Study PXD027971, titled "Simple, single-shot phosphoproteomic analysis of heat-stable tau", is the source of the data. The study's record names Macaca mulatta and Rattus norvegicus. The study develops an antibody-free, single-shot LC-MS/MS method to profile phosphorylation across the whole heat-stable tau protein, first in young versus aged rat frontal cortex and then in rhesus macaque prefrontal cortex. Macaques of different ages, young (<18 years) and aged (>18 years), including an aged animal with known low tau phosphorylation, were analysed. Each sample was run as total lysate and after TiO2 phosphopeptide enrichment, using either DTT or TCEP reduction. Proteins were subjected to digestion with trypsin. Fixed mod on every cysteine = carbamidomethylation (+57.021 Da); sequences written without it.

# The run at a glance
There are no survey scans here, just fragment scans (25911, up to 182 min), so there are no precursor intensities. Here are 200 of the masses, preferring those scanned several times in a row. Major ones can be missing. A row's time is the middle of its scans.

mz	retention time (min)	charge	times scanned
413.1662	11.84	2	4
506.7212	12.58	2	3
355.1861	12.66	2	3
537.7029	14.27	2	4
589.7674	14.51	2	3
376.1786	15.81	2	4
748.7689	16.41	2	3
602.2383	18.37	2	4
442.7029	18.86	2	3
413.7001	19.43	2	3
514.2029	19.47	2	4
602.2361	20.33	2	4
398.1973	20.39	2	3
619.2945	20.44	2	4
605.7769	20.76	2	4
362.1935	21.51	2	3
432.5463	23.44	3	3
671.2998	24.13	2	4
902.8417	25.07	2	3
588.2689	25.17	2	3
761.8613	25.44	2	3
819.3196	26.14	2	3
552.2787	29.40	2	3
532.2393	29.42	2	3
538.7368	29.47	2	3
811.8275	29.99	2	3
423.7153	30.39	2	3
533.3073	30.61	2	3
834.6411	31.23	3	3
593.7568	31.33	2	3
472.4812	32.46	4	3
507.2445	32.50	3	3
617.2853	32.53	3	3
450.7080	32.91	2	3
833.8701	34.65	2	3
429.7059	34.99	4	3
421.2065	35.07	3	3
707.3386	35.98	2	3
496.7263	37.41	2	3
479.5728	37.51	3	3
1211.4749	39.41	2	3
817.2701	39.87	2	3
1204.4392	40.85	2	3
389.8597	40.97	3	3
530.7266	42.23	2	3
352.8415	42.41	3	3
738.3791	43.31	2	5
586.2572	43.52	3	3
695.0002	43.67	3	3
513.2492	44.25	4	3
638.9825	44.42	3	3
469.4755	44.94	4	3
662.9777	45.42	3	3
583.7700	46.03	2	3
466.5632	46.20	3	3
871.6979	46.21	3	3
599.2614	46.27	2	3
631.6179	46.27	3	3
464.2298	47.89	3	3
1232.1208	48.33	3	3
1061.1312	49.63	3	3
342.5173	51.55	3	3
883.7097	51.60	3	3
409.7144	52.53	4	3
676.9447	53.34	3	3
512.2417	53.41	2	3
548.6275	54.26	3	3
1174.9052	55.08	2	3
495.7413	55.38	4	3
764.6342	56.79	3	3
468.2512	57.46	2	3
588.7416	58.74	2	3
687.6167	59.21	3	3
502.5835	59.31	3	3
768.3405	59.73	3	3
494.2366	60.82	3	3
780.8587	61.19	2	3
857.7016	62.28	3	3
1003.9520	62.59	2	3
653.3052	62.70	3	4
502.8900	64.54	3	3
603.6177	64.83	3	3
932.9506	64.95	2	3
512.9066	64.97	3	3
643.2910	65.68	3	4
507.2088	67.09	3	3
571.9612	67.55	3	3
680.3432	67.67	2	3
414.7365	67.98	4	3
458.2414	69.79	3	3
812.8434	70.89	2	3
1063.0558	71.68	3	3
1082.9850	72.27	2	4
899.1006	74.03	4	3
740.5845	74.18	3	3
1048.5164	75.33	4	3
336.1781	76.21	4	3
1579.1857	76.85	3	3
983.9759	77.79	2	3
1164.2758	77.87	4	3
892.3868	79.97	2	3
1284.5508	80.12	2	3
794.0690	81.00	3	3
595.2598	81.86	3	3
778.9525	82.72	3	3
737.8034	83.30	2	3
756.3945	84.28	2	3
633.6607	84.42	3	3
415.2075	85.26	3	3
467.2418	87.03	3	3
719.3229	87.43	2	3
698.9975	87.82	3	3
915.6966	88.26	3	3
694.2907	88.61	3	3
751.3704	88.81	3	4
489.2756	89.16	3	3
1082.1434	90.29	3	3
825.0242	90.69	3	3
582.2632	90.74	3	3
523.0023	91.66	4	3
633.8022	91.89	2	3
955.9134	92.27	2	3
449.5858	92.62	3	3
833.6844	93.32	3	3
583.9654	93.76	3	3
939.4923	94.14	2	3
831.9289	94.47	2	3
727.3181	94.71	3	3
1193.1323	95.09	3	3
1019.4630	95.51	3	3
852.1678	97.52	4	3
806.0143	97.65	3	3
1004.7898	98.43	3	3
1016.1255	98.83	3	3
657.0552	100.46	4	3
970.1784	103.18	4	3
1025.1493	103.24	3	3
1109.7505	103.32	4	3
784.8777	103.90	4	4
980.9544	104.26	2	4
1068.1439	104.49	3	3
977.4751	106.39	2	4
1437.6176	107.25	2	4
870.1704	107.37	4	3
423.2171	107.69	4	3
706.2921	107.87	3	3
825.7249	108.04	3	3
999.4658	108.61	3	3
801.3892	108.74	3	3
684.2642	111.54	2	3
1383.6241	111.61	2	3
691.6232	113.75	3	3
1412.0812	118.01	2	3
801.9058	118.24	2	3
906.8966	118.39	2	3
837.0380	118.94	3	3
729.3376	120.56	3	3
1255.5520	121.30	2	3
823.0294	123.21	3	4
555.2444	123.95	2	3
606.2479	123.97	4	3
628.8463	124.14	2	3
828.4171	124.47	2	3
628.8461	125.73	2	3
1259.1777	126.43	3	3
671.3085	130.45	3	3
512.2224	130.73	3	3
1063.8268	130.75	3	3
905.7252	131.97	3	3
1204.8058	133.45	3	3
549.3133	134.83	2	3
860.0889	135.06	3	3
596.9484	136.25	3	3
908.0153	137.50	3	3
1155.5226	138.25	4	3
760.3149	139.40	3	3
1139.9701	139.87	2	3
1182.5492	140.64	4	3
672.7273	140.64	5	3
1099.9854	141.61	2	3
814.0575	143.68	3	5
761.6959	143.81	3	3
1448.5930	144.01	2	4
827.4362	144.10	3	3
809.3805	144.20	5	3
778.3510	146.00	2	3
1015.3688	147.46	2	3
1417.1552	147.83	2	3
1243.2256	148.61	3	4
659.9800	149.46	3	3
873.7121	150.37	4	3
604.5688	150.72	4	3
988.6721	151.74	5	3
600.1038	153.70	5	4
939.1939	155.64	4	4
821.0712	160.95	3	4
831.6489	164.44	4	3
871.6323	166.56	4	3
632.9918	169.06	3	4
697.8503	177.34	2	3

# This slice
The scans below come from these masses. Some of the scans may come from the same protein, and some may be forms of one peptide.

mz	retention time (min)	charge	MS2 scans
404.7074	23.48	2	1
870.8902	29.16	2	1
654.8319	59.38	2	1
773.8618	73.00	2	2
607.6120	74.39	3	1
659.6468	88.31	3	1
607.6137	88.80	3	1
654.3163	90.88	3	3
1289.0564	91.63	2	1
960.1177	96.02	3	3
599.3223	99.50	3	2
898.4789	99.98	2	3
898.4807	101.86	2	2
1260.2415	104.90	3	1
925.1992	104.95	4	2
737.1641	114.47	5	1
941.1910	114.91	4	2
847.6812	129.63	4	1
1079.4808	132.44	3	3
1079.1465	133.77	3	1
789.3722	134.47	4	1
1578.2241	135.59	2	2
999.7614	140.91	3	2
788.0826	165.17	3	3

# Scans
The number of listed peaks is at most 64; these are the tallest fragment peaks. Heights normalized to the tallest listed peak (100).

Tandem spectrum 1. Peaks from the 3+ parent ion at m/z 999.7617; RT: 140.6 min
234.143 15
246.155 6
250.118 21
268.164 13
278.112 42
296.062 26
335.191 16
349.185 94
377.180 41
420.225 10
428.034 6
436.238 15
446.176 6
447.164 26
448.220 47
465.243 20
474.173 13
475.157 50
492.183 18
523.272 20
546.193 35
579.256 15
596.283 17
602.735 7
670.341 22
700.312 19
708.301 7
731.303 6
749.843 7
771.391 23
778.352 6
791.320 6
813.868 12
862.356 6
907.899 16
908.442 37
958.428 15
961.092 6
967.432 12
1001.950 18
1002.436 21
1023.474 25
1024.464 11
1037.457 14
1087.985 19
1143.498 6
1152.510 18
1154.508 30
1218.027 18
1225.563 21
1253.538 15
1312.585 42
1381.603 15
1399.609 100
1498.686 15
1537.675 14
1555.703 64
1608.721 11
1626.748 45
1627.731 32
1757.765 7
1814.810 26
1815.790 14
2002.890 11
Annotated peaks: 1399.609 y13; 1555.703 y15; 475.157 b4-NH3; 1626.748 y16; 1312.585 y12; 908.442 y8; 546.193 b5-NH3; 1154.508 y10; 1814.810 y18; 296.062 b2; 1023.474 y9; 771.391 y7; 670.341 y6; 1225.563 y11; 523.272 y5; 465.243 b5-H3PO4; 700.312 y13++; 1087.985 y22++; 1001.950 y20++; 492.183 b4; 1152.510 y23++; 1218.027 y24++; 596.283 b6-H3PO4; 907.899 y18++; 335.191 y3; 1498.686 y14; 958.428 y19++; 1381.603 y13-H2O; 234.143 y2; 436.238 y4; 1253.538 y25++; 1537.675 y15-H2O; 1037.457 y21++; 268.164 int(PVA); 474.173 b4-H2O; 813.868 y16++; 1608.721 y16-H2O; 2002.890 y20; 1757.765 y17; 749.843 y14++; 1143.498 y23-H2O++; 778.352 y15++
Best hit: QS[Phospho]PVAMETASTGMAGVSSAMDHTFSTTSK
Confidence in the match: 99%

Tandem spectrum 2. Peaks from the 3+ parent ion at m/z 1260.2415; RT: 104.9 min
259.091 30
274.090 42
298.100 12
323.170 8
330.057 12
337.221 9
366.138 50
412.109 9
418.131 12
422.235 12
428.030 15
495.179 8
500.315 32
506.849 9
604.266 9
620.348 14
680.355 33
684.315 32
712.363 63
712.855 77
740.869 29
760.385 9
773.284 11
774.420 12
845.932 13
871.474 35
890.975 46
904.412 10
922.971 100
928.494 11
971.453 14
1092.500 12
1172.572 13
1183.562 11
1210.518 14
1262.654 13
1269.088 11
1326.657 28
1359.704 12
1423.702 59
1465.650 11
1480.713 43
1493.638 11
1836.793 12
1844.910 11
Annotated peaks: 922.971 y20++; 712.363 y15++; 1423.702 y15; 366.138 int(VVS[Phospho]); 890.975 y20-CH4SO++; 1480.713 y16; 871.474 y9; 680.355 y15-CH4SO++; 740.869 y16++; 1326.657 y14; 620.348 y6; 971.453 b9-H2O; 845.932 y18++; 1172.572 y12; 1262.654 y14-CH4SO; 422.235 int(PGPLG); 774.420 y8; 1359.704 y15-CH4SO; 1836.793 b18-H3PO4; 1183.562 y25++; 1844.910 y20; 928.494 y10; 323.170 int(PAPG)
Best hit: EKVVS[Phospho]PPATPDN[Deamidated]PADS[Phospho]PAPGPLGPPGPM[Oxidation]GPPGPPGPPR
Confidence in the match: 50%
Close rivals: EKVVS[Phospho]PPAT[Phospho]PDNPADSPAPGPLGPPGPM[Oxidation]GPPGPPGPPR via the M+1 peak (25%); EKVVS[Phospho]PPATPDNPADS[Phospho]PAPGPLGPPGPM[Oxidation]GPPGPPGPPR via the M+1 peak (10%)

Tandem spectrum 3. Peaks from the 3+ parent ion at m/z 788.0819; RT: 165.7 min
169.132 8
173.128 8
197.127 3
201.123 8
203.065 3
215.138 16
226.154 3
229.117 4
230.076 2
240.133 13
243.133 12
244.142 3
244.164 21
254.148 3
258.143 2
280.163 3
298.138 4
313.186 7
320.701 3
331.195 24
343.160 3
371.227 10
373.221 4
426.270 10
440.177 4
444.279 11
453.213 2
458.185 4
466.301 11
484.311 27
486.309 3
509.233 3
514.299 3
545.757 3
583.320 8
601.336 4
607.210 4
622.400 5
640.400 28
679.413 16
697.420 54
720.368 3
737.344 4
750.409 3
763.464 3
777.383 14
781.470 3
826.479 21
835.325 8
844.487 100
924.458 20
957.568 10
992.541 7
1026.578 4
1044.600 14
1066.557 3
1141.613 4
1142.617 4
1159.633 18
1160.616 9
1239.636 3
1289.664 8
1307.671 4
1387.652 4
Annotated peaks: 844.487 y8; 697.420 y7; 640.400 y6; 484.311 b4; 331.195 y3; 244.164 y2; 826.479 y8-H2O; 1159.633 y11; 679.413 y7-H2O; 215.138 a2; 1044.600 y10; 240.133 int(EK-H2O); 243.133 b2; 444.279 y4; 466.301 b4-H2O; 426.270 y4-H2O; 371.227 b3; 957.568 y9; 201.123 int(SI); 169.132 int(PV-CO); 173.128 int(SI-CO); 992.541 b9-H3PO4; 313.186 y3-H2O; 607.210 int(PS[Phospho]IND); 1142.617 y11-NH3; 229.117 int(DL); 1307.671 b12-H3PO4; 458.185 int(NDLD); 1026.578 y10-H2O; 1387.652 b12-H2O; 1141.613 y11-H2O; 254.148 int(GPV); 545.757 b9++; 514.299 y10-NH3++; 320.701 y6++; 343.160 int(IND); 763.464 b7-H3PO4; 226.154 y2-H2O; 203.065 int(DS); 197.127 int(PV); 230.076 int(ND); 258.143 int(EK)
Best hit: IEKLPS[Phospho]INDLDSIFGPVLSPK
Confidence in the match: 99%

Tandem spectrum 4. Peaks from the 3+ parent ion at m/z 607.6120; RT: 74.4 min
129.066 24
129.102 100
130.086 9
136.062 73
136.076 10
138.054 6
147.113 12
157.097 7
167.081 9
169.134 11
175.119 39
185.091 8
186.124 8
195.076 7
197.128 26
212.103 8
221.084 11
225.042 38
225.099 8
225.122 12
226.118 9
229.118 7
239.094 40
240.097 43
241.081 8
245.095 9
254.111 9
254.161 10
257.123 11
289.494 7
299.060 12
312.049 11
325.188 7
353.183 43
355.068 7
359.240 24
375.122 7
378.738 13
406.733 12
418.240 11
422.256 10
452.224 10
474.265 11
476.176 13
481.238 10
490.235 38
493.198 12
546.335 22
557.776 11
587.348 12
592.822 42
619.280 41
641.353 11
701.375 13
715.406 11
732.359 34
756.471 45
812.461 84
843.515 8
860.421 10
Annotated peaks: 812.461 y8; 240.097 b2-H2O; 592.822 y11++; 175.119 y1; 359.240 y3; 406.733 y8++; 587.348 y5; 474.265 y4; 715.406 y7; 641.353 y12++; 226.118 int(PGA); 241.081 b2-NH3
Best hit: EQDS[Phospho]PPM[Oxidation]KPGALDAIR
Confidence in the match: 99%

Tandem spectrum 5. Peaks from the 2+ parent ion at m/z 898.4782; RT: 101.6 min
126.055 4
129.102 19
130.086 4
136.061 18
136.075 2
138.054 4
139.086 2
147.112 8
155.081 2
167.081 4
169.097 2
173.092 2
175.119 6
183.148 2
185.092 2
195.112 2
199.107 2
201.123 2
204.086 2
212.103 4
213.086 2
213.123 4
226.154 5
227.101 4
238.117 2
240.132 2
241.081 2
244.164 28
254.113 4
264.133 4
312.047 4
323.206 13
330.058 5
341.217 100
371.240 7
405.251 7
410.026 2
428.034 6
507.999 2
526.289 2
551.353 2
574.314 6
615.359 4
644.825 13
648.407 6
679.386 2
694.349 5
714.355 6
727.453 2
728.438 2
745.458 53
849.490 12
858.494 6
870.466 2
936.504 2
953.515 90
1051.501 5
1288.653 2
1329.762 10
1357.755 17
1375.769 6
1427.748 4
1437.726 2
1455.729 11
Annotated peaks: 341.217 y3; 953.515 b9-H3PO4; 745.458 y7; 244.164 y2; 129.102 y1-H2O; 1357.755 b13-H3PO4; 323.206 y3-H2O; 849.490 precursor-H3PO4++; 1455.729 b13; 147.112 y1; 371.240 b3; 648.407 y6; 574.314 b11-H3PO4++; 1051.501 b9; 226.154 y2-H2O; 1427.748 a13; 130.086 y1-NH3; 615.359 b5; 551.353 y5; 195.112 int(PP); 728.438 y7-NH3; 199.107 int(PT); 679.386 b13-H3PO4++; 1437.726 b13-H2O
Best hit: LTRPFPTGT[Phospho]PPPLPPK
Confidence in the match: 95%

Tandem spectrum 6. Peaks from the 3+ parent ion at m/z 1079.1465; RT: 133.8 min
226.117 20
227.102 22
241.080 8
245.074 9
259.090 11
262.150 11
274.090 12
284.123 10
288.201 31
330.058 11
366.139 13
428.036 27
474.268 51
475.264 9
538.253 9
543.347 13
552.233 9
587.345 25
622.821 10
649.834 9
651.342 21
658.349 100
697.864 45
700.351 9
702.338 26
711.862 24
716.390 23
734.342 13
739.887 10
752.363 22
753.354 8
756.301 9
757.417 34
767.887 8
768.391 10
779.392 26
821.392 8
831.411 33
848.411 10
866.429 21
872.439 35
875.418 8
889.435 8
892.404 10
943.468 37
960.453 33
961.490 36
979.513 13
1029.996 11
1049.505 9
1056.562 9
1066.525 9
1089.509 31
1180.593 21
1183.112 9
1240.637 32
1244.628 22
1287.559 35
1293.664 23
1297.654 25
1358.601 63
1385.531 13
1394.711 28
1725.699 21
Annotated peaks: 658.349 y6; 697.864 y14++; 943.468 y9; 872.439 y8; 757.417 y7; 1240.637 y12; 1394.711 y14; 1297.654 y13; 734.342 b7-H3PO4; 262.150 y2; 739.887 y15-NH3++; 768.391 y16-NH3++; 245.074 b2; 1056.562 y10; 767.887 y16-H2O++; 889.435 y18-NH3++
Best hit: EN[Deamidated]GHVT[Phospho]IS[Phospho]ESPEELGTPGPSLADVPGLESR
Confidence in the match: 60%
Close rivals: ENGHVT[Phospho]ISES[Phospho]PEELGTPGPSLADVPGLESR via the M+1 peak (5%); ENGHVTISES[Phospho]PEELGT[Phospho]PGPSLADVPGLESR via the M+1 peak (5%); ENGHVTIS[Phospho]ES[Phospho]PEELGTPGPSLADVPGLESR via the M+1 peak (5%)
Probably co-isolated: IAESHLQSISNLNENQAS[Phospho]EEEDELGELR (3+), giving 288.201 y2; 538.253 b5; 587.345 y5; 651.342 b6; 716.390 y6; 779.392 b7; 831.411 y7; 866.429 b8; 960.453 y8; 979.513 b9; 1293.664 b12; 1385.531 y11

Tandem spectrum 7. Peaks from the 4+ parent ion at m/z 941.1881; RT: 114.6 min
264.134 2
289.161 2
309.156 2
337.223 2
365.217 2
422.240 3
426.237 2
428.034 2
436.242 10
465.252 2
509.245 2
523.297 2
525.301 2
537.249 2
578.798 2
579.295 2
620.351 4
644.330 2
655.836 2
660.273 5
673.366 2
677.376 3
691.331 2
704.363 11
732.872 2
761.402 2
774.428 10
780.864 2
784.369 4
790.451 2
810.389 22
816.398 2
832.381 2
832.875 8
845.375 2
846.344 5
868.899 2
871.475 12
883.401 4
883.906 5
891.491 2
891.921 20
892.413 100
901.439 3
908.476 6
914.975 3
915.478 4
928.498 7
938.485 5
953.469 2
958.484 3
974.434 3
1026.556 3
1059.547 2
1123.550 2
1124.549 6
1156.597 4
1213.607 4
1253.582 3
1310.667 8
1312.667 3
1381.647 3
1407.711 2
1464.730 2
Annotated peaks: 871.475 y9; 704.363 y15++; 436.242 y9++; 774.428 y8; 1310.667 y14; 928.498 y10; 1156.597 y12; 915.478 y20++ M+1; 620.351 y6; 1213.607 y13; 422.240 int(PGPLG); 677.376 y7; 914.975 y20++; 309.156 int(GPPG); 1407.711 y15; 525.301 b5-H3PO4; 537.249 int(PPGPMG); 579.295 y12++ M+1; 523.297 y5; 578.798 y12++; 1059.547 y11; 1464.730 y16; 655.836 y14++; 365.217 int(PGPL); 891.491 b9-H3PO4; 732.872 y16++; 790.451 b8-H3PO4
Best hit: EKVVS[Phospho]PPATPDNPADS[Phospho]PAPGPLGPPGPMGPPGPPGPPR
Confidence in the match: 70%
Close rivals: EKVVSPPAT[Phospho]PDNPADS[Phospho]PAPGPLGPPGPMGPPGPPGPPR (15%)
Same sequence; the site is what is uncertain.

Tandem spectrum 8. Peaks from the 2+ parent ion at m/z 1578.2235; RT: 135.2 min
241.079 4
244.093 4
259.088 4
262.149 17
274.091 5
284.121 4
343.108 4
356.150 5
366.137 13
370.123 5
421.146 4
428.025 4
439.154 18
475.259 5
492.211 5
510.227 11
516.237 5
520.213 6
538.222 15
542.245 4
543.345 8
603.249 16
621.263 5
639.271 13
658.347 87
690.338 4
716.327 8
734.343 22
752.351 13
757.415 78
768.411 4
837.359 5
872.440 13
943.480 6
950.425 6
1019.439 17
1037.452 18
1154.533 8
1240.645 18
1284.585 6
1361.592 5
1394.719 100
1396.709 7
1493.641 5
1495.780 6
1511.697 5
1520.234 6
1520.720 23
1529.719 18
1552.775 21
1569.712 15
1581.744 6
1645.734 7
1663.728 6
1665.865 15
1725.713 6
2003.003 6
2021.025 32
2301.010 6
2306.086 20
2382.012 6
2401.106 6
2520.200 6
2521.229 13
Annotated peaks: 1394.719 y14; 658.347 y6; 757.415 y7; 734.343 b7-H3PO4; 1552.775 y16; 2306.086 y23-H2O; 1037.452 b10-H3PO4; 439.154 b4; 1240.645 y12; 262.149 y2; 538.222 b5; 1569.712 precursor-NH3++; 1665.865 y17; 872.440 y8; 510.227 a5; 943.480 y9; 1663.728 b16-H3PO4; 520.213 b5-H2O; 2003.003 y20-H2O; 621.263 b6-H3PO4; 421.146 b4-H2O; 241.079 int(EE-H2O); 259.088 int(EE)
Best hit: EN[Deamidated]GHVT[Phospho]ISESPEELGTPGPSLADVPGLESR
Confidence in the match: 90%

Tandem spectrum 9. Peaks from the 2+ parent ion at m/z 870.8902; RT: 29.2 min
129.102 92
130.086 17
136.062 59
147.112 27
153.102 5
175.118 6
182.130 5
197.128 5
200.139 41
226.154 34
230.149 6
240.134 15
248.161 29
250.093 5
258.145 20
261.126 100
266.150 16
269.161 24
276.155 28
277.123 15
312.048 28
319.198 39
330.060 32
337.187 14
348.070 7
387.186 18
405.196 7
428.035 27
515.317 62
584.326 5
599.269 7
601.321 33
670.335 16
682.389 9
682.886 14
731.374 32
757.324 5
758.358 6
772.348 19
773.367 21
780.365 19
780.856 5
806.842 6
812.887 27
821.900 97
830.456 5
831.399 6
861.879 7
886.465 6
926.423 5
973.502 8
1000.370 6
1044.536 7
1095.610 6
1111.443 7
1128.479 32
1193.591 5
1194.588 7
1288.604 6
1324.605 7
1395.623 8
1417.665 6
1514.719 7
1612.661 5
Annotated peaks: 821.900 precursor-H3PO4++; 129.102 y1-H2O; 515.317 y5; 319.198 y3; 226.154 b2; 1128.479 b11-H3PO4; 248.161 y2; 147.112 y1; 130.086 y1-NH3; 337.187 b3-H2O; 973.502 y10-H3PO4; 1395.623 b14-H3PO4; 1044.536 y11-H3PO4; 1514.719 y15-H3PO4; 861.879 precursor-H2O++; 599.269 b5; 1324.605 b13-H3PO4; 806.842 y15++; 886.465 y9-H3PO4; 230.149 y2-H2O; 1417.665 y14-H3PO4; 1288.604 y13-H3PO4; 757.324 b7; 1612.661 y15
Best hit: KPEEDASSSQS[Phospho]PVATK
Confidence in the match: 70%
Close rivals: KPEEDASSS[Phospho]QSPVATK (15%); KPEEDASS[Phospho]SQSPVATK (10%)
Same sequence; the site is what is uncertain.

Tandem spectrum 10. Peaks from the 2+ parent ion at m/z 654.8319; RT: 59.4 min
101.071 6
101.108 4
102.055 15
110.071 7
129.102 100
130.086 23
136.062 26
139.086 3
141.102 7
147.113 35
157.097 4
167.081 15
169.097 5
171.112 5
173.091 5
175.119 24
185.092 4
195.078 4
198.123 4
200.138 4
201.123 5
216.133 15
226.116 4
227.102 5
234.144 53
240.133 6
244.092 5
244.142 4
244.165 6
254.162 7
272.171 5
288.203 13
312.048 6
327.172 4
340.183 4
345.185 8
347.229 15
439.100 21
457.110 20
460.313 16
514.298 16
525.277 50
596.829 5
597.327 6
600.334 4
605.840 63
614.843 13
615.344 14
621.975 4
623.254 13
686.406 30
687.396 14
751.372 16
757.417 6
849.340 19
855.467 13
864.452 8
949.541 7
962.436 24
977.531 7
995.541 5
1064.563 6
Annotated peaks: 129.102 y1-H2O; 605.840 precursor-H3PO4++; 234.144 y2; 525.277 b5-H3PO4; 147.113 y1; 686.406 y6; 962.436 b8; 130.086 y1-NH3; 849.340 b7; 751.372 b7-H3PO4; 460.313 y4; 347.229 y3; 216.133 y2-H2O; 102.055 imm(E); 623.254 b5; 345.185 b3; 864.452 b8-H3PO4; 977.531 b9-H3PO4; 1064.563 b10-H3PO4; 201.123 int(IS); 227.102 int(PE); 340.183 int(PEL); 244.142 b2; 101.108 imm(K)
Best hit: RSTPT[Phospho]PELISK
Confidence in the match: 90%
Close rivals: RST[Phospho]PTPELISK (10%)
Same sequence; the site is what is uncertain.

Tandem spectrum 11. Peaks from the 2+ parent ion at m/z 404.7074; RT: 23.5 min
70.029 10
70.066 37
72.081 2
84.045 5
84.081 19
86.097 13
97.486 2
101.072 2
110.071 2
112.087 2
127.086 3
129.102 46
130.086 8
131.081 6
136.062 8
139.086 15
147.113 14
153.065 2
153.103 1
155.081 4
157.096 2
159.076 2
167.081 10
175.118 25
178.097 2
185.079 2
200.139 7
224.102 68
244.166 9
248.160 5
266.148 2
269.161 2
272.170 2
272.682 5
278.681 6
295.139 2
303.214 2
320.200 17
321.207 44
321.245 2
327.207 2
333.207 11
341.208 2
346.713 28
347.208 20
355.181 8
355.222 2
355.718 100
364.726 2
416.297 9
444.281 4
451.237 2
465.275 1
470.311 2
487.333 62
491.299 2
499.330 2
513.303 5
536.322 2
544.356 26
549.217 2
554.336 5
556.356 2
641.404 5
Annotated peaks: 355.718 precursor-H3PO4++; 224.102 b3-H3PO4; 487.333 y4; 321.207 y6++; 70.066 imm(P); 544.356 y5; 175.118 y1; 84.081 imm(K-NH3); 86.097 imm(L/I); 167.081 b2-H3PO4; 416.297 y3; 641.404 y6; 272.682 y5++; 155.081 int(PG); 127.086 int(PG-CO); 303.214 y2; 112.087 imm(R-NH3); 295.139 b4-H3PO4; 470.311 y4-NH3; 536.322 b6-H3PO4
Best hit: S[Phospho]PGAIKR
Confidence in the match: 99%

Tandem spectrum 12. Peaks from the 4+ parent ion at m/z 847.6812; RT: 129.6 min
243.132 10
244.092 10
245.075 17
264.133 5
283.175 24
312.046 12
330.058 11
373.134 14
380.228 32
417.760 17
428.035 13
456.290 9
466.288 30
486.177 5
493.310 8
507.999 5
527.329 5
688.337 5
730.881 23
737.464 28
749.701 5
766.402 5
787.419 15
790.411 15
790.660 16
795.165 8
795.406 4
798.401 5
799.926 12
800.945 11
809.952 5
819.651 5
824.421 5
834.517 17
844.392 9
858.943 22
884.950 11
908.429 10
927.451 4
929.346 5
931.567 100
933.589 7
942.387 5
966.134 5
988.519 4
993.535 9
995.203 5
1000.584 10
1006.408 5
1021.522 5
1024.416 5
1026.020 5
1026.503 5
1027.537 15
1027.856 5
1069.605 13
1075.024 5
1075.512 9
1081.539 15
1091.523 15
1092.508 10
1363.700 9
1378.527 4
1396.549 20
Annotated peaks: 931.567 y9; 380.228 int(PPGK); 466.288 y9++; 737.464 y7; 283.175 int(PGK); 858.943 y16++; 417.760 y8++; 834.517 y8; 1081.539 y10-NH3; 787.419 b16-H3PO4++; 884.950 b17++; 1000.584 y10-H3PO4; 456.290 y4; 493.310 b5; 809.952 y16-H3PO4++; 527.329 y5
Best hit: LPPGKPGVGDVSRPFS[Phospho]PPIHSSS[Phospho]PPPIAPLAR
Confidence in the match: 65%
Close rivals: LPPGKPGVGDVSRPFS[Phospho]PPIHS[Phospho]SSPPPIAPLAR (10%); LPPGKPGVGDVS[Phospho]RPFSPPIHSSS[Phospho]PPPIAPLAR (5%)
Same sequence; the site is what is uncertain.

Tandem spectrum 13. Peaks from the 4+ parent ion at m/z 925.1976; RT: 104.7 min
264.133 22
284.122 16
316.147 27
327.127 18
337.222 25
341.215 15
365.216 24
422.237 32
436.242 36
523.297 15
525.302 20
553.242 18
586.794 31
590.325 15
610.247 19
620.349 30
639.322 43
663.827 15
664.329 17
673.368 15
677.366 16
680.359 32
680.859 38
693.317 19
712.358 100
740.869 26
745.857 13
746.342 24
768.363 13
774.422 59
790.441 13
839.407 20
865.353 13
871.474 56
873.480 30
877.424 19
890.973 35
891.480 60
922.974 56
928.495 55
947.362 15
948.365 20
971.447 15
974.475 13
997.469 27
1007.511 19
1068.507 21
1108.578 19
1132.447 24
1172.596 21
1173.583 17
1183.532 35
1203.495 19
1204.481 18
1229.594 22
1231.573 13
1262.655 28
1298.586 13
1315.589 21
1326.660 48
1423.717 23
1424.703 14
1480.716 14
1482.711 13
Annotated peaks: 712.358 y15++; 891.480 b9-H3PO4; 774.422 y8; 871.474 y9; 922.974 y20++; 928.495 y10; 1326.660 y14; 680.859 y15-CH4SO++ M+1; 436.242 y9++; 890.973 y20-CH4SO++; 1183.532 b11-H2O; 680.359 y15-CH4SO++; 422.237 int(PGPLG); 586.794 y12++; 620.349 y6; 1262.655 y14-CH4SO; 740.869 y16++; 365.216 int(PGPL); 1423.717 y15; 1229.594 y13; 1315.589 b12; 1068.507 b10-H2O; 1172.596 y12; 525.302 b5-H3PO4; 1108.578 y12-CH4SO; 610.247 int(PDNPAD); 327.127 int(PDN); 553.242 int(PPGPM[Oxidation]G); 664.329 y14++ M+1; 284.122 int(PAD); 677.366 y7; 971.447 b9-H2O; 523.297 y5; 663.827 y14++; 1480.716 y16; 790.441 b8-H3PO4
Best hit: EKVVS[Phospho]PPATPDNPADSPAPGPLGPPGPM[Oxidation]GPPGPPGPPR
Confidence in the match: 90%

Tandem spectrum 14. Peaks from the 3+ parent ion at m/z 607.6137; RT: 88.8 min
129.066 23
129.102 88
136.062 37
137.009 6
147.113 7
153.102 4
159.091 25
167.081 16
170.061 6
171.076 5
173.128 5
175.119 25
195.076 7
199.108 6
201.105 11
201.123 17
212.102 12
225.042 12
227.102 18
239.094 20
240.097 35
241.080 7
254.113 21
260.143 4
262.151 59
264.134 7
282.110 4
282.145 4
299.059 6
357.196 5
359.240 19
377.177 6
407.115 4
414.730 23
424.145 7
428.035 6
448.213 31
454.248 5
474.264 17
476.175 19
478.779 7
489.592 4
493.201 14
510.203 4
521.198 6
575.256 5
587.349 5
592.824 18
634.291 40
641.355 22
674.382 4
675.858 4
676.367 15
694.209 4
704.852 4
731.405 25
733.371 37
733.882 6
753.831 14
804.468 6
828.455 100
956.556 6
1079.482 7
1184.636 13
Annotated peaks: 828.455 y8; 733.371 y14-H3PO4++; 240.097 b2-H2O; 175.119 y1; 731.405 y7; 414.730 y8++; 641.355 y12++; 359.240 y3; 592.824 y11++; 474.264 y4; 1184.636 y11; 241.080 b2-NH3; 478.779 y9++; 956.556 y9; 357.196 y7-H2O++; 587.349 y5; 454.248 int(PPMK); 674.382 y6; 675.858 y13-H3PO4++
Best hit: EQDS[Phospho]PPMKPGSLDAIR
Confidence in the match: 99%

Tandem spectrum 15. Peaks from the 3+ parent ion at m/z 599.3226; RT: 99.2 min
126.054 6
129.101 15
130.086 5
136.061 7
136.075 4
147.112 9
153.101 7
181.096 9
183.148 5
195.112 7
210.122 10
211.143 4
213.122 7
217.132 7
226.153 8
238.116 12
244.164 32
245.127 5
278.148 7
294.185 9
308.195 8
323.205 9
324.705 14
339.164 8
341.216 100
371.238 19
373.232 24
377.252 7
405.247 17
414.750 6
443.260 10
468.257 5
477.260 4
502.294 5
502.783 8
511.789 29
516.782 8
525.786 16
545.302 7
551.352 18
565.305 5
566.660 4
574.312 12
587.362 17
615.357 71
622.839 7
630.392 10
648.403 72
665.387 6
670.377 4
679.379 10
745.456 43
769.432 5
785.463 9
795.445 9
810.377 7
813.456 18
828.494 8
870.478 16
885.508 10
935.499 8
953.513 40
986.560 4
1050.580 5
The same neutral mass as scan 5, at another charge, but 2 min earlier. Recurring here: scan 5's b3, b5, y1, y2, y3, y5, y6 and y7.
Annotated peaks: 341.216 y3; 648.403 y6; 615.357 b5; 745.456 y7; 953.513 b9-H3PO4; 244.164 y2; 373.232 y7++; 371.238 b3; 551.352 y5; 813.456 b7; 405.247 int(PPPL); 587.362 a5; 870.478 b8; 525.786 b10-H3PO4++; 129.101 y1-H2O; 324.705 y6++; 574.312 b11-H3PO4++; 885.508 y9-H3PO4; 443.260 y9-H3PO4++; 679.379 b13-H3PO4++; 147.112 y1; 323.205 y3-H2O; 795.445 b7-H2O; 785.463 a7; 226.153 y2-H2O; 308.195 int(PPL); 828.494 y8-H3PO4; 622.839 b12-H3PO4++; 195.112 int(PP); 217.132 int(PF-CO); 414.750 y8-H3PO4++; 130.086 y1-NH3; 245.127 int(PF); 183.148 int(PL-CO); 211.143 int(PL); 566.660 precursor-H3PO4+++; 477.260 b9-H3PO4++; 986.560 y10-H3PO4
Best hit: LTRPFPTGT[Phospho]PPPLPPK
Confidence in the match: 99%

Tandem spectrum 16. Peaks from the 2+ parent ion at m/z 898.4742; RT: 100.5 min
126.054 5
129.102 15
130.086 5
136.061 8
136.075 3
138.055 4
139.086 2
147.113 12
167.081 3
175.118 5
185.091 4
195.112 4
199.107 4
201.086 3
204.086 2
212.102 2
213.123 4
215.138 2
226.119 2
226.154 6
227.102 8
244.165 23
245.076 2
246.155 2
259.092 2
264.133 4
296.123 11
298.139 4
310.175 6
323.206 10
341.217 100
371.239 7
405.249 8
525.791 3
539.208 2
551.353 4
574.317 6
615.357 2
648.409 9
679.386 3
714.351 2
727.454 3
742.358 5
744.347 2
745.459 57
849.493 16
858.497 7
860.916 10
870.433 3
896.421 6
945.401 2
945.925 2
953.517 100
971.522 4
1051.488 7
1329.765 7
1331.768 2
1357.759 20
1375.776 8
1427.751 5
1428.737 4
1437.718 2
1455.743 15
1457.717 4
Same precursor as scan 5. Recurring here: scan 5's b9, b13, y1, y2, y3, y5, y6 and y7.
Annotated peaks: 341.217 y3; 953.517 b9-H3PO4; 745.459 y7; 244.165 y2; 1357.759 b13-H3PO4; 849.493 precursor-H3PO4++; 129.102 y1-H2O; 1455.743 b13; 147.113 y1; 323.206 y3-H2O; 648.409 y6; 405.249 int(PPPL); 1051.488 b9; 371.239 b3; 574.317 b11-H3PO4++; 226.154 y2-H2O; 130.086 y1-NH3; 551.353 y5; 195.112 int(PP); 199.107 int(PT); 525.791 b10-H3PO4++; 679.386 b13-H3PO4++; 615.357 b5; 215.138 b2; 1437.718 b13-H2O
Best hit: LTRPFPTGT[Phospho]PPPLPPK
Confidence in the match: 80%
Close rivals: LTRPFPT[Phospho]GTPPPLPPK (10%)
Same sequence; the site is what is uncertain.

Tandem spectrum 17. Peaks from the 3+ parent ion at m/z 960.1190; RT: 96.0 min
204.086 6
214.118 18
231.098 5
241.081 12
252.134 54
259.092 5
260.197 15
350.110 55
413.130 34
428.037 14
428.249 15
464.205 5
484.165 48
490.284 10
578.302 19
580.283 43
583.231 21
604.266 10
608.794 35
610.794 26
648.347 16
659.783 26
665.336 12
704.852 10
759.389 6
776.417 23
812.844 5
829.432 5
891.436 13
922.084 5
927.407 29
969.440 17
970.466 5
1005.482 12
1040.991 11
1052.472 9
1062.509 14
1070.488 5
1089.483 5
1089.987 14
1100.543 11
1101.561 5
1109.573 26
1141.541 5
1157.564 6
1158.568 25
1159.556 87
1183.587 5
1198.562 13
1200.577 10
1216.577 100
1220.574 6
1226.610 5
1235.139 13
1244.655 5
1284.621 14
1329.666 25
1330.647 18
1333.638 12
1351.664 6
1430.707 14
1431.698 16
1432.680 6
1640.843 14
Annotated peaks: 1216.577 y12; 1159.556 y11; 350.110 int(PAT[Phospho]); 580.283 y11++; 608.794 y12++; 1109.573 y22-H3PO4++; 1329.666 y13; 1158.568 y22++; 776.417 y7; 214.118 b2; 1431.698 y14 M+1; 648.347 y6; 260.197 y2; 1430.707 y14; 1640.843 y16; 1062.509 y10; 1198.562 y12-H2O; 891.436 y8; 665.336 y13++; 1005.482 y9; 490.284 y4; 759.389 y7-NH3; 1141.541 y11-H2O; 231.098 int(TE)
Best hit: NVPAT[Phospho]PPRTGS[Phospho]PLTIGPGNDQSATEIK
Confidence in the match: 95%

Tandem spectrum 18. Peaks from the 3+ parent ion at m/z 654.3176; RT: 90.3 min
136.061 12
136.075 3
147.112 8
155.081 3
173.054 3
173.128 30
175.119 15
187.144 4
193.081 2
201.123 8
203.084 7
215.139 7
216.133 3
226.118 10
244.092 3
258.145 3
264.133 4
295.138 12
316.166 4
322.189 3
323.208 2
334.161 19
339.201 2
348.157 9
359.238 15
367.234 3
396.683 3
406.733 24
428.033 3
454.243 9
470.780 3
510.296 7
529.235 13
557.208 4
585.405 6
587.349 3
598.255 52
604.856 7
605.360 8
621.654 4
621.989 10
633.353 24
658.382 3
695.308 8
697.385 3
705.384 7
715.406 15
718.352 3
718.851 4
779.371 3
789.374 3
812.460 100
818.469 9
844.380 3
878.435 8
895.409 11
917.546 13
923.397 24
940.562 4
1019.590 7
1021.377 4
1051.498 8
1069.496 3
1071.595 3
Compared with scan 4, the neutral mass is about 140.12 Da heavier. Recurring here: that scan's y1, y3, y5, y7, y8 and y8++.
Annotated peaks: 812.460 y8; 598.255 b5-H3PO4; 633.353 y12++; 406.733 y8++; 923.397 b8-H3PO4; 359.238 y3; 715.406 y7; 175.119 y1; 529.235 b4; 226.118 int(PGA); 348.157 b6-H3PO4++; 454.243 int(PPMK); 1051.498 b9-H3PO4; 695.308 b6-H3PO4; 621.654 precursor-H3PO4+++; 1021.377 b8; 940.562 y9; 658.382 y6; 587.349 y5; 244.092 int(QD); 396.683 b7-H3PO4++; 1071.595 y10; 155.081 int(PG); 470.780 y9++; 339.201 int(PGAL)
Best hit: REQDS[Phospho]PPMKPGALDAIR
Confidence in the match: 99%

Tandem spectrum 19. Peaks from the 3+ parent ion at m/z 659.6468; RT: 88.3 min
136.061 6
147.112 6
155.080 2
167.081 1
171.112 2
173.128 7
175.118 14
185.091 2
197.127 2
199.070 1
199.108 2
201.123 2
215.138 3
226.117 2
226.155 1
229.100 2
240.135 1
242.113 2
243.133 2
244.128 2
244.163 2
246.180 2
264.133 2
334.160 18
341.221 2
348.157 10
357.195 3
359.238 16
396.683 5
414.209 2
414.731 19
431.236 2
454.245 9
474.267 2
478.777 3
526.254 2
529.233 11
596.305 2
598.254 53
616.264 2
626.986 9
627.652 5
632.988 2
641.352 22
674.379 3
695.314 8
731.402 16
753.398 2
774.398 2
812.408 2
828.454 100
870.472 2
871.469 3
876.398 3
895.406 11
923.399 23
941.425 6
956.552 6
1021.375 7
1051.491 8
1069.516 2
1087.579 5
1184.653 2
Against scan 14, the neutral mass is about 156.10 Da heavier. The peaks in common include scan 14's y6, y7, y8, y8++, y9, y9++, y11 and y12++.
Annotated peaks: 828.454 y8; 598.254 b5-H3PO4; 923.399 b8-H3PO4; 641.352 y12++; 414.731 y8++; 731.402 y7; 359.238 y3; 175.118 y1; 529.233 b4; 348.157 b6-H3PO4++; 454.245 int(PPMK); 626.986 precursor-H3PO4+++; 1051.491 b9-H3PO4; 695.314 b6-H3PO4; 173.128 int(SL-CO); 1021.375 b8; 956.552 y9; 1087.579 y10; 396.683 b7-H3PO4++; 478.777 y9++; 674.379 y6; 357.195 y7-H2O++; 1184.653 y11; 201.123 int(SL); 155.080 int(PG); 474.267 y4; 526.254 b9-H3PO4++; 414.209 b3; 242.113 int(PGS); 229.100 int(PM); 226.155 int(KP)
Best hit: REQDS[Phospho]PPMKPGSLDAIR
Confidence in the match: 99%

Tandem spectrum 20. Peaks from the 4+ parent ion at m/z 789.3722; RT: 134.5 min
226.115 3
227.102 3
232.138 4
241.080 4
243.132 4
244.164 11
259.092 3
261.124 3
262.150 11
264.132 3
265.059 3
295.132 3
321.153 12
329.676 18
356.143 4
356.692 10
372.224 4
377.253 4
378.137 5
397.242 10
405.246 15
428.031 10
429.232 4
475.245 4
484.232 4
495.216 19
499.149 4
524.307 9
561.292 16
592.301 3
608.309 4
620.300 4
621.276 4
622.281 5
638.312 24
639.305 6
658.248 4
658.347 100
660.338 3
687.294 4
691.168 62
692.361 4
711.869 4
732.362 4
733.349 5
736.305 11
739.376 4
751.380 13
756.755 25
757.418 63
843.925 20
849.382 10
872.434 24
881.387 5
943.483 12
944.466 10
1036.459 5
Annotated peaks: 658.347 y6; 757.418 y7; 872.434 y8; 329.676 y6++; 561.292 y5; 751.380 b7; 943.483 y9; 262.150 y2; 736.305 b13-H2O++; 1036.459 b10-H3PO4; 733.349 b7-H2O; 484.232 b9++; 241.080 int(EE-H2O); 243.132 int(EL); 356.143 int(PEE); 739.376 y15-H2O++; 227.102 int(PE); 259.092 int(EE); 265.059 int(S[Phospho]P)
Best hit: ENGHVTISES[Phospho]PEELGTPGPSLADVPGLESR
Confidence in the match: 40%
Close rivals: ENGHVTISESPEELGT[Phospho]PGPSLADVPGLESR (25%); ENGHVTISESPEELGTPGPS[Phospho]LADVPGLESR (10%); ENGHVTIS[Phospho]ESPEELGTPGPSLADVPGLESR (10%)
Same sequence; the site is what is uncertain.

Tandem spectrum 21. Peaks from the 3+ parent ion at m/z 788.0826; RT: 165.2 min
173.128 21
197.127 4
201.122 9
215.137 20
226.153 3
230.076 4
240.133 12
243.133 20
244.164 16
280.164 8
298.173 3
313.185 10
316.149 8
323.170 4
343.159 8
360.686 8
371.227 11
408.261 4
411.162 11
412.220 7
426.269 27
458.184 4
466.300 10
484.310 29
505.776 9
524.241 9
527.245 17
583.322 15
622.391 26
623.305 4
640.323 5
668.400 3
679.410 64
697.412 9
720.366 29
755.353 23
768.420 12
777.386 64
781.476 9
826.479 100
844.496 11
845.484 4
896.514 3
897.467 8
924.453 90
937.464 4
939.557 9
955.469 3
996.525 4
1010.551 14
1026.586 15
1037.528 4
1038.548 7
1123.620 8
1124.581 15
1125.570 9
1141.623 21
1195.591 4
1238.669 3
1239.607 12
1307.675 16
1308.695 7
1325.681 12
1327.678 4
Same precursor as scan 3. A modification may sit on another residue here, which would move the fragments between the two sites. Shared peaks include scan 3's b2, b3, b4 and y2.
Annotated peaks: 826.479 y8-H3PO4; 924.453 y8; 777.386 y7; 679.410 y7-H3PO4; 720.366 y6; 484.310 b4; 426.269 y4-H3PO4; 622.391 y6-H3PO4; 1141.623 y11-H3PO4; 173.128 int(SI-CO); 215.137 a2; 243.133 b2; 527.245 int(PSIND); 1307.675 b12-H2O; 244.164 y2; 1124.581 y10; 1026.586 y10-H3PO4; 1010.551 b9; 1239.607 y11; 1325.681 b12; 371.227 b3; 411.162 y3; 466.300 b4-H2O; 313.185 y3-H3PO4; 201.122 int(SI); 939.557 y9-H3PO4; 505.776 b9++; 781.476 b7; 524.241 y4; 360.686 y6++; 1123.620 b10; 343.159 int(IND); 280.164 int(LPS-H2O); 316.149 int(LDS); 412.220 int(PSIN); 640.323 int(PSINDL); 1037.528 y9; 230.076 int(ND); 197.127 int(PV); 458.184 int(NDLD); 623.305 y5; 1238.669 b11; 298.173 int(LPS); 668.400 b6; 226.153 y2-H2O
Best hit: IEKLPSINDLDSIFGPVLS[Phospho]PK
Confidence in the match: 99%

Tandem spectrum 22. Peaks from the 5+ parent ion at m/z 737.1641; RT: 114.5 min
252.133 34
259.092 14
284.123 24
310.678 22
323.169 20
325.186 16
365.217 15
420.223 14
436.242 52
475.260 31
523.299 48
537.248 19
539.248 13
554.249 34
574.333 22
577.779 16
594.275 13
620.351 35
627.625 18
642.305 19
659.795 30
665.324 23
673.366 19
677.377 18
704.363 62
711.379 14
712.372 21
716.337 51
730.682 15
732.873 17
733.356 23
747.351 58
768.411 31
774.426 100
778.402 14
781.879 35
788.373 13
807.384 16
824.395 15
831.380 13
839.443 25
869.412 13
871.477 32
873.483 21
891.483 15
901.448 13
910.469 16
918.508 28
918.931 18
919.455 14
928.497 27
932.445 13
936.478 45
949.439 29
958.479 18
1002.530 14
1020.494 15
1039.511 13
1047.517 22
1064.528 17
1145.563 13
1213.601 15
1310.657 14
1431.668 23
Compared with scan 13, the neutral mass is about 15.98 Da lighter. Shared peaks include that scan's y5, y6, y7, y8, y9, y9++ and y10. Moved by the same mass, divided by the ion's charge: scan 13's y13 to 1213.601, y14 to 1310.657, y15++ to 704.363, y16++ to 732.873.
Annotated peaks: 774.426 y8; 704.363 y15++; 436.242 y9++; 523.299 y5; 620.351 y6; 252.133 int(PGP); 871.477 y9; 928.497 y10; 284.123 int(PAD); 310.678 y6++; 323.169 int(PAPG); 537.248 int(PPGPMG); 677.377 y7; 732.873 y16++; 325.186 int(GPLG); 891.483 b9-H3PO4; 1213.601 y13; 365.217 int(PGPL); 420.223 int(PAPGP); 1310.657 y14; 539.248 int(PADSPA)
Best hit: EKVVS[Phospho]PPATPDNPADSPAPGPLGPPGPMGPPGPPGPPR
Confidence in the match: 75%
Close rivals: EKVVSPPAT[Phospho]PDNPADSPAPGPLGPPGPMGPPGPPGPPR (10%)
Same sequence; the site is what is uncertain.

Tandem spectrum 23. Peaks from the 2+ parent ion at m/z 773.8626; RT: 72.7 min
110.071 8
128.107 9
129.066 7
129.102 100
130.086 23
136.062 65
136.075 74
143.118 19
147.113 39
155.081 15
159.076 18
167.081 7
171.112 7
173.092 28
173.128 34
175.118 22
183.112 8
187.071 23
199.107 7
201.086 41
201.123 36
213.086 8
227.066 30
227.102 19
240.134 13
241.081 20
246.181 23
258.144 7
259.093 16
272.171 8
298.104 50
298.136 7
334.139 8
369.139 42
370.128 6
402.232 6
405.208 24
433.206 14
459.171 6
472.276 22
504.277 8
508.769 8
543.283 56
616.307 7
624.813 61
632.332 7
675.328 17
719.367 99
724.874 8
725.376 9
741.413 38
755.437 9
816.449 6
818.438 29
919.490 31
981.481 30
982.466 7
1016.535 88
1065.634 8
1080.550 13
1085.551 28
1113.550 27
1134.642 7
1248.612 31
Annotated peaks: 719.367 y6; 1016.535 y9; 136.075 imm(Y); 624.813 y11-H3PO4++; 543.283 y10-H3PO4++; 201.123 b2; 173.128 a2; 919.490 y8; 1248.612 y11-H3PO4; 818.438 y7; 1085.551 y10-H3PO4; 405.208 y3; 175.118 y1; 433.206 b4-H3PO4; 725.376 precursor-H3PO4++ M+1; 724.874 precursor-H3PO4++; 183.112 b2-H2O; 504.277 y4; 508.769 y9++; 171.112 int(PT-CO); 632.332 y5; 199.107 int(PT)
Best hit: VTYS[Phospho]PTVSQVTER
Confidence in the match: 99%

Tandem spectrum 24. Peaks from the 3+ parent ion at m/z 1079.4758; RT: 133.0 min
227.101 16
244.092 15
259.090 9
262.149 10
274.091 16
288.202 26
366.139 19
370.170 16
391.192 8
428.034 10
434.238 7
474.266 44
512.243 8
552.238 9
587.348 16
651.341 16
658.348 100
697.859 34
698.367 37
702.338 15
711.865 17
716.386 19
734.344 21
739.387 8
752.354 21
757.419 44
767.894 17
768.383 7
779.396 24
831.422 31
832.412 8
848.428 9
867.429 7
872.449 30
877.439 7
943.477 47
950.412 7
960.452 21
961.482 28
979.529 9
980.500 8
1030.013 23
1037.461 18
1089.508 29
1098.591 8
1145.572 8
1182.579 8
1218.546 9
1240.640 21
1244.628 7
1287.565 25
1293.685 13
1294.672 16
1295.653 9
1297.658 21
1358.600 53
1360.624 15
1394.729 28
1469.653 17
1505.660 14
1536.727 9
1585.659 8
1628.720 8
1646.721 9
Annotated peaks: 658.348 y6; 943.477 y9; 757.419 y7; 698.367 y14++ M+1; 697.859 y14++; 872.449 y8; 1394.729 y14; 1240.640 y12; 752.354 b7; 734.344 b7-H2O; 1297.658 y13; 1037.461 b10-H3PO4; 767.894 y16-H3PO4++; 1505.660 b14-H3PO4; 262.149 y2; 391.192 y3; 739.387 y15-H3PO4++; 1585.659 b14-H2O; 950.412 b9-H2O
Best hit: EN[Deamidated]GHVTISES[Phospho]PEELGT[Phospho]PGPSLADVPGLESR via the M+1 peak
Confidence in the match: 90%

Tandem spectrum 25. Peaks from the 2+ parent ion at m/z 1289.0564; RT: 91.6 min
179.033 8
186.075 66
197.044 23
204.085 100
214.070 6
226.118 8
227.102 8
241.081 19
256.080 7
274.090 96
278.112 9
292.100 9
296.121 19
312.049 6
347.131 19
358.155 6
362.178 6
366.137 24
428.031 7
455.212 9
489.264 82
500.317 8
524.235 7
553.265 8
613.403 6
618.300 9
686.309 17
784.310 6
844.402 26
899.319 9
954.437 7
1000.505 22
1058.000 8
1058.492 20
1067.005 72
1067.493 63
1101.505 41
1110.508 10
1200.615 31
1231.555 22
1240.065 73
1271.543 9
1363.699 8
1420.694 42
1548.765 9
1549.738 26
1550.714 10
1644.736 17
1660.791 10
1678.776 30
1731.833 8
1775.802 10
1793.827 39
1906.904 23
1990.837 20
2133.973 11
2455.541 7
Annotated peaks: 489.264 y5; 1240.065 precursor-H3PO4++; 1067.005 y19++; 1420.694 y13; 1101.505 y20-H3PO4++; 1793.827 y16; 1200.615 y11; 1678.776 y15; 844.402 y8; 1549.738 y14; 1906.904 y17; 1000.505 y9; 1990.837 b17-H3PO4; 1058.492 y19-NH3++; 347.131 b3-H3PO4; 686.309 b6-H3PO4; 1775.802 y16-H2O; 1660.791 y15-H2O; 455.212 int(PELD); 899.319 b7; 278.112 b2; 618.300 y6; 1058.000 y19-H2O++; 227.102 int(PE); 1363.699 y12
Best hit: YNS[Phospho]PELDEEGYSIRPEEPGSTK
Confidence in the match: 99%

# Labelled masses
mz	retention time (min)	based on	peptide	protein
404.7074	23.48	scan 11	S[Phospho]PGAIKR	SGIP1
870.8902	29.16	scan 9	KPEEDASSSQS[Phospho]PVATK (site uncertain)	RTN1
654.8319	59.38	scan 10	RSTPT[Phospho]PELISK (site uncertain)	SGIP1
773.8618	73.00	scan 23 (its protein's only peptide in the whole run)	VTYS[Phospho]PTVSQVTER	ANK1 (rests on one peptide)
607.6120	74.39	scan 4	EQDS[Phospho]PPM[Oxidation]KPGALDAIR	a variant or close relative of RTN1
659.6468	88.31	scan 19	REQDS[Phospho]PPMKPGSLDAIR	RTN1
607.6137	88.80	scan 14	EQDS[Phospho]PPMKPGSLDAIR	RTN1
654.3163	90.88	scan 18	REQDS[Phospho]PPMKPGALDAIR	a variant or close relative of RTN1
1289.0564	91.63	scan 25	YNS[Phospho]PELDEEGYSIRPEEPGSTK	SGIP1
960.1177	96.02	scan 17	NVPAT[Phospho]PPRTGS[Phospho]PLTIGPGNDQSATEIK	SGIP1
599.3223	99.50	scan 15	LTRPFPTGT[Phospho]PPPLPPK	SGIP1
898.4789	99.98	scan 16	LTRPFPTGT[Phospho]PPPLPPK (site uncertain)	SGIP1
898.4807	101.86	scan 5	LTRPFPTGT[Phospho]PPPLPPK	SGIP1
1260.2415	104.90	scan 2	EKVVS[Phospho]PPATPDN[Deamidated]PADS[Phospho]PAPGPLGPPGPM[Oxidation]GPPGPPGPPR (modification uncertain)	SGIP1
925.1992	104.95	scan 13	EKVVS[Phospho]PPATPDNPADSPAPGPLGPPGPM[Oxidation]GPPGPPGPPR	SGIP1
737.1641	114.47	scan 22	EKVVS[Phospho]PPATPDNPADSPAPGPLGPPGPMGPPGPPGPPR (site uncertain)	SGIP1
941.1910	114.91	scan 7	EKVVS[Phospho]PPATPDNPADS[Phospho]PAPGPLGPPGPMGPPGPPGPPR (site uncertain)	SGIP1
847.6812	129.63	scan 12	LPPGKPGVGDVSRPFS[Phospho]PPIHSSS[Phospho]PPPIAPLAR (site uncertain)	SGIP1
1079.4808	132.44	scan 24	EN[Deamidated]GHVTISES[Phospho]PEELGT[Phospho]PGPSLADVPGLESR via the M+1 peak	RTN1
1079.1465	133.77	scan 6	EN[Deamidated]GHVT[Phospho]IS[Phospho]ESPEELGTPGPSLADVPGLESR (uncertain)	RTN1, if the peptide is right
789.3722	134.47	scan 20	ENGHVTISES[Phospho]PEELGTPGPSLADVPGLESR (site uncertain)	RTN1
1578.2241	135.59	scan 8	EN[Deamidated]GHVT[Phospho]ISESPEELGTPGPSLADVPGLESR	RTN1
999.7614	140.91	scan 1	QS[Phospho]PVAMETASTGMAGVSSAMDHTFSTTSK	RTN1
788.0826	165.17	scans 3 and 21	IEKLPS[Phospho]INDLDSIFGPVLSPK	SGIP1

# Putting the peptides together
- Scans 1, 4, 8, 9, 14, 18, 19, 20 and 24: 7 peptides of Reticulon (RTN1, I2CY00) or of its close relatives. Scan 6 may belong here too.
- Scans 2, 3, 5, 7, 10, 11, 12, 13, 15, 16, 17, 21, 22 and 25: 8 peptides of SH3-containing GRB2-like protein 3-interacting protein 1 (SGIP1, F7HM60). These scans cover residues 76-97, 160-166, 178-188, 239-302, 331-368 and 471-502 of its 828 residues.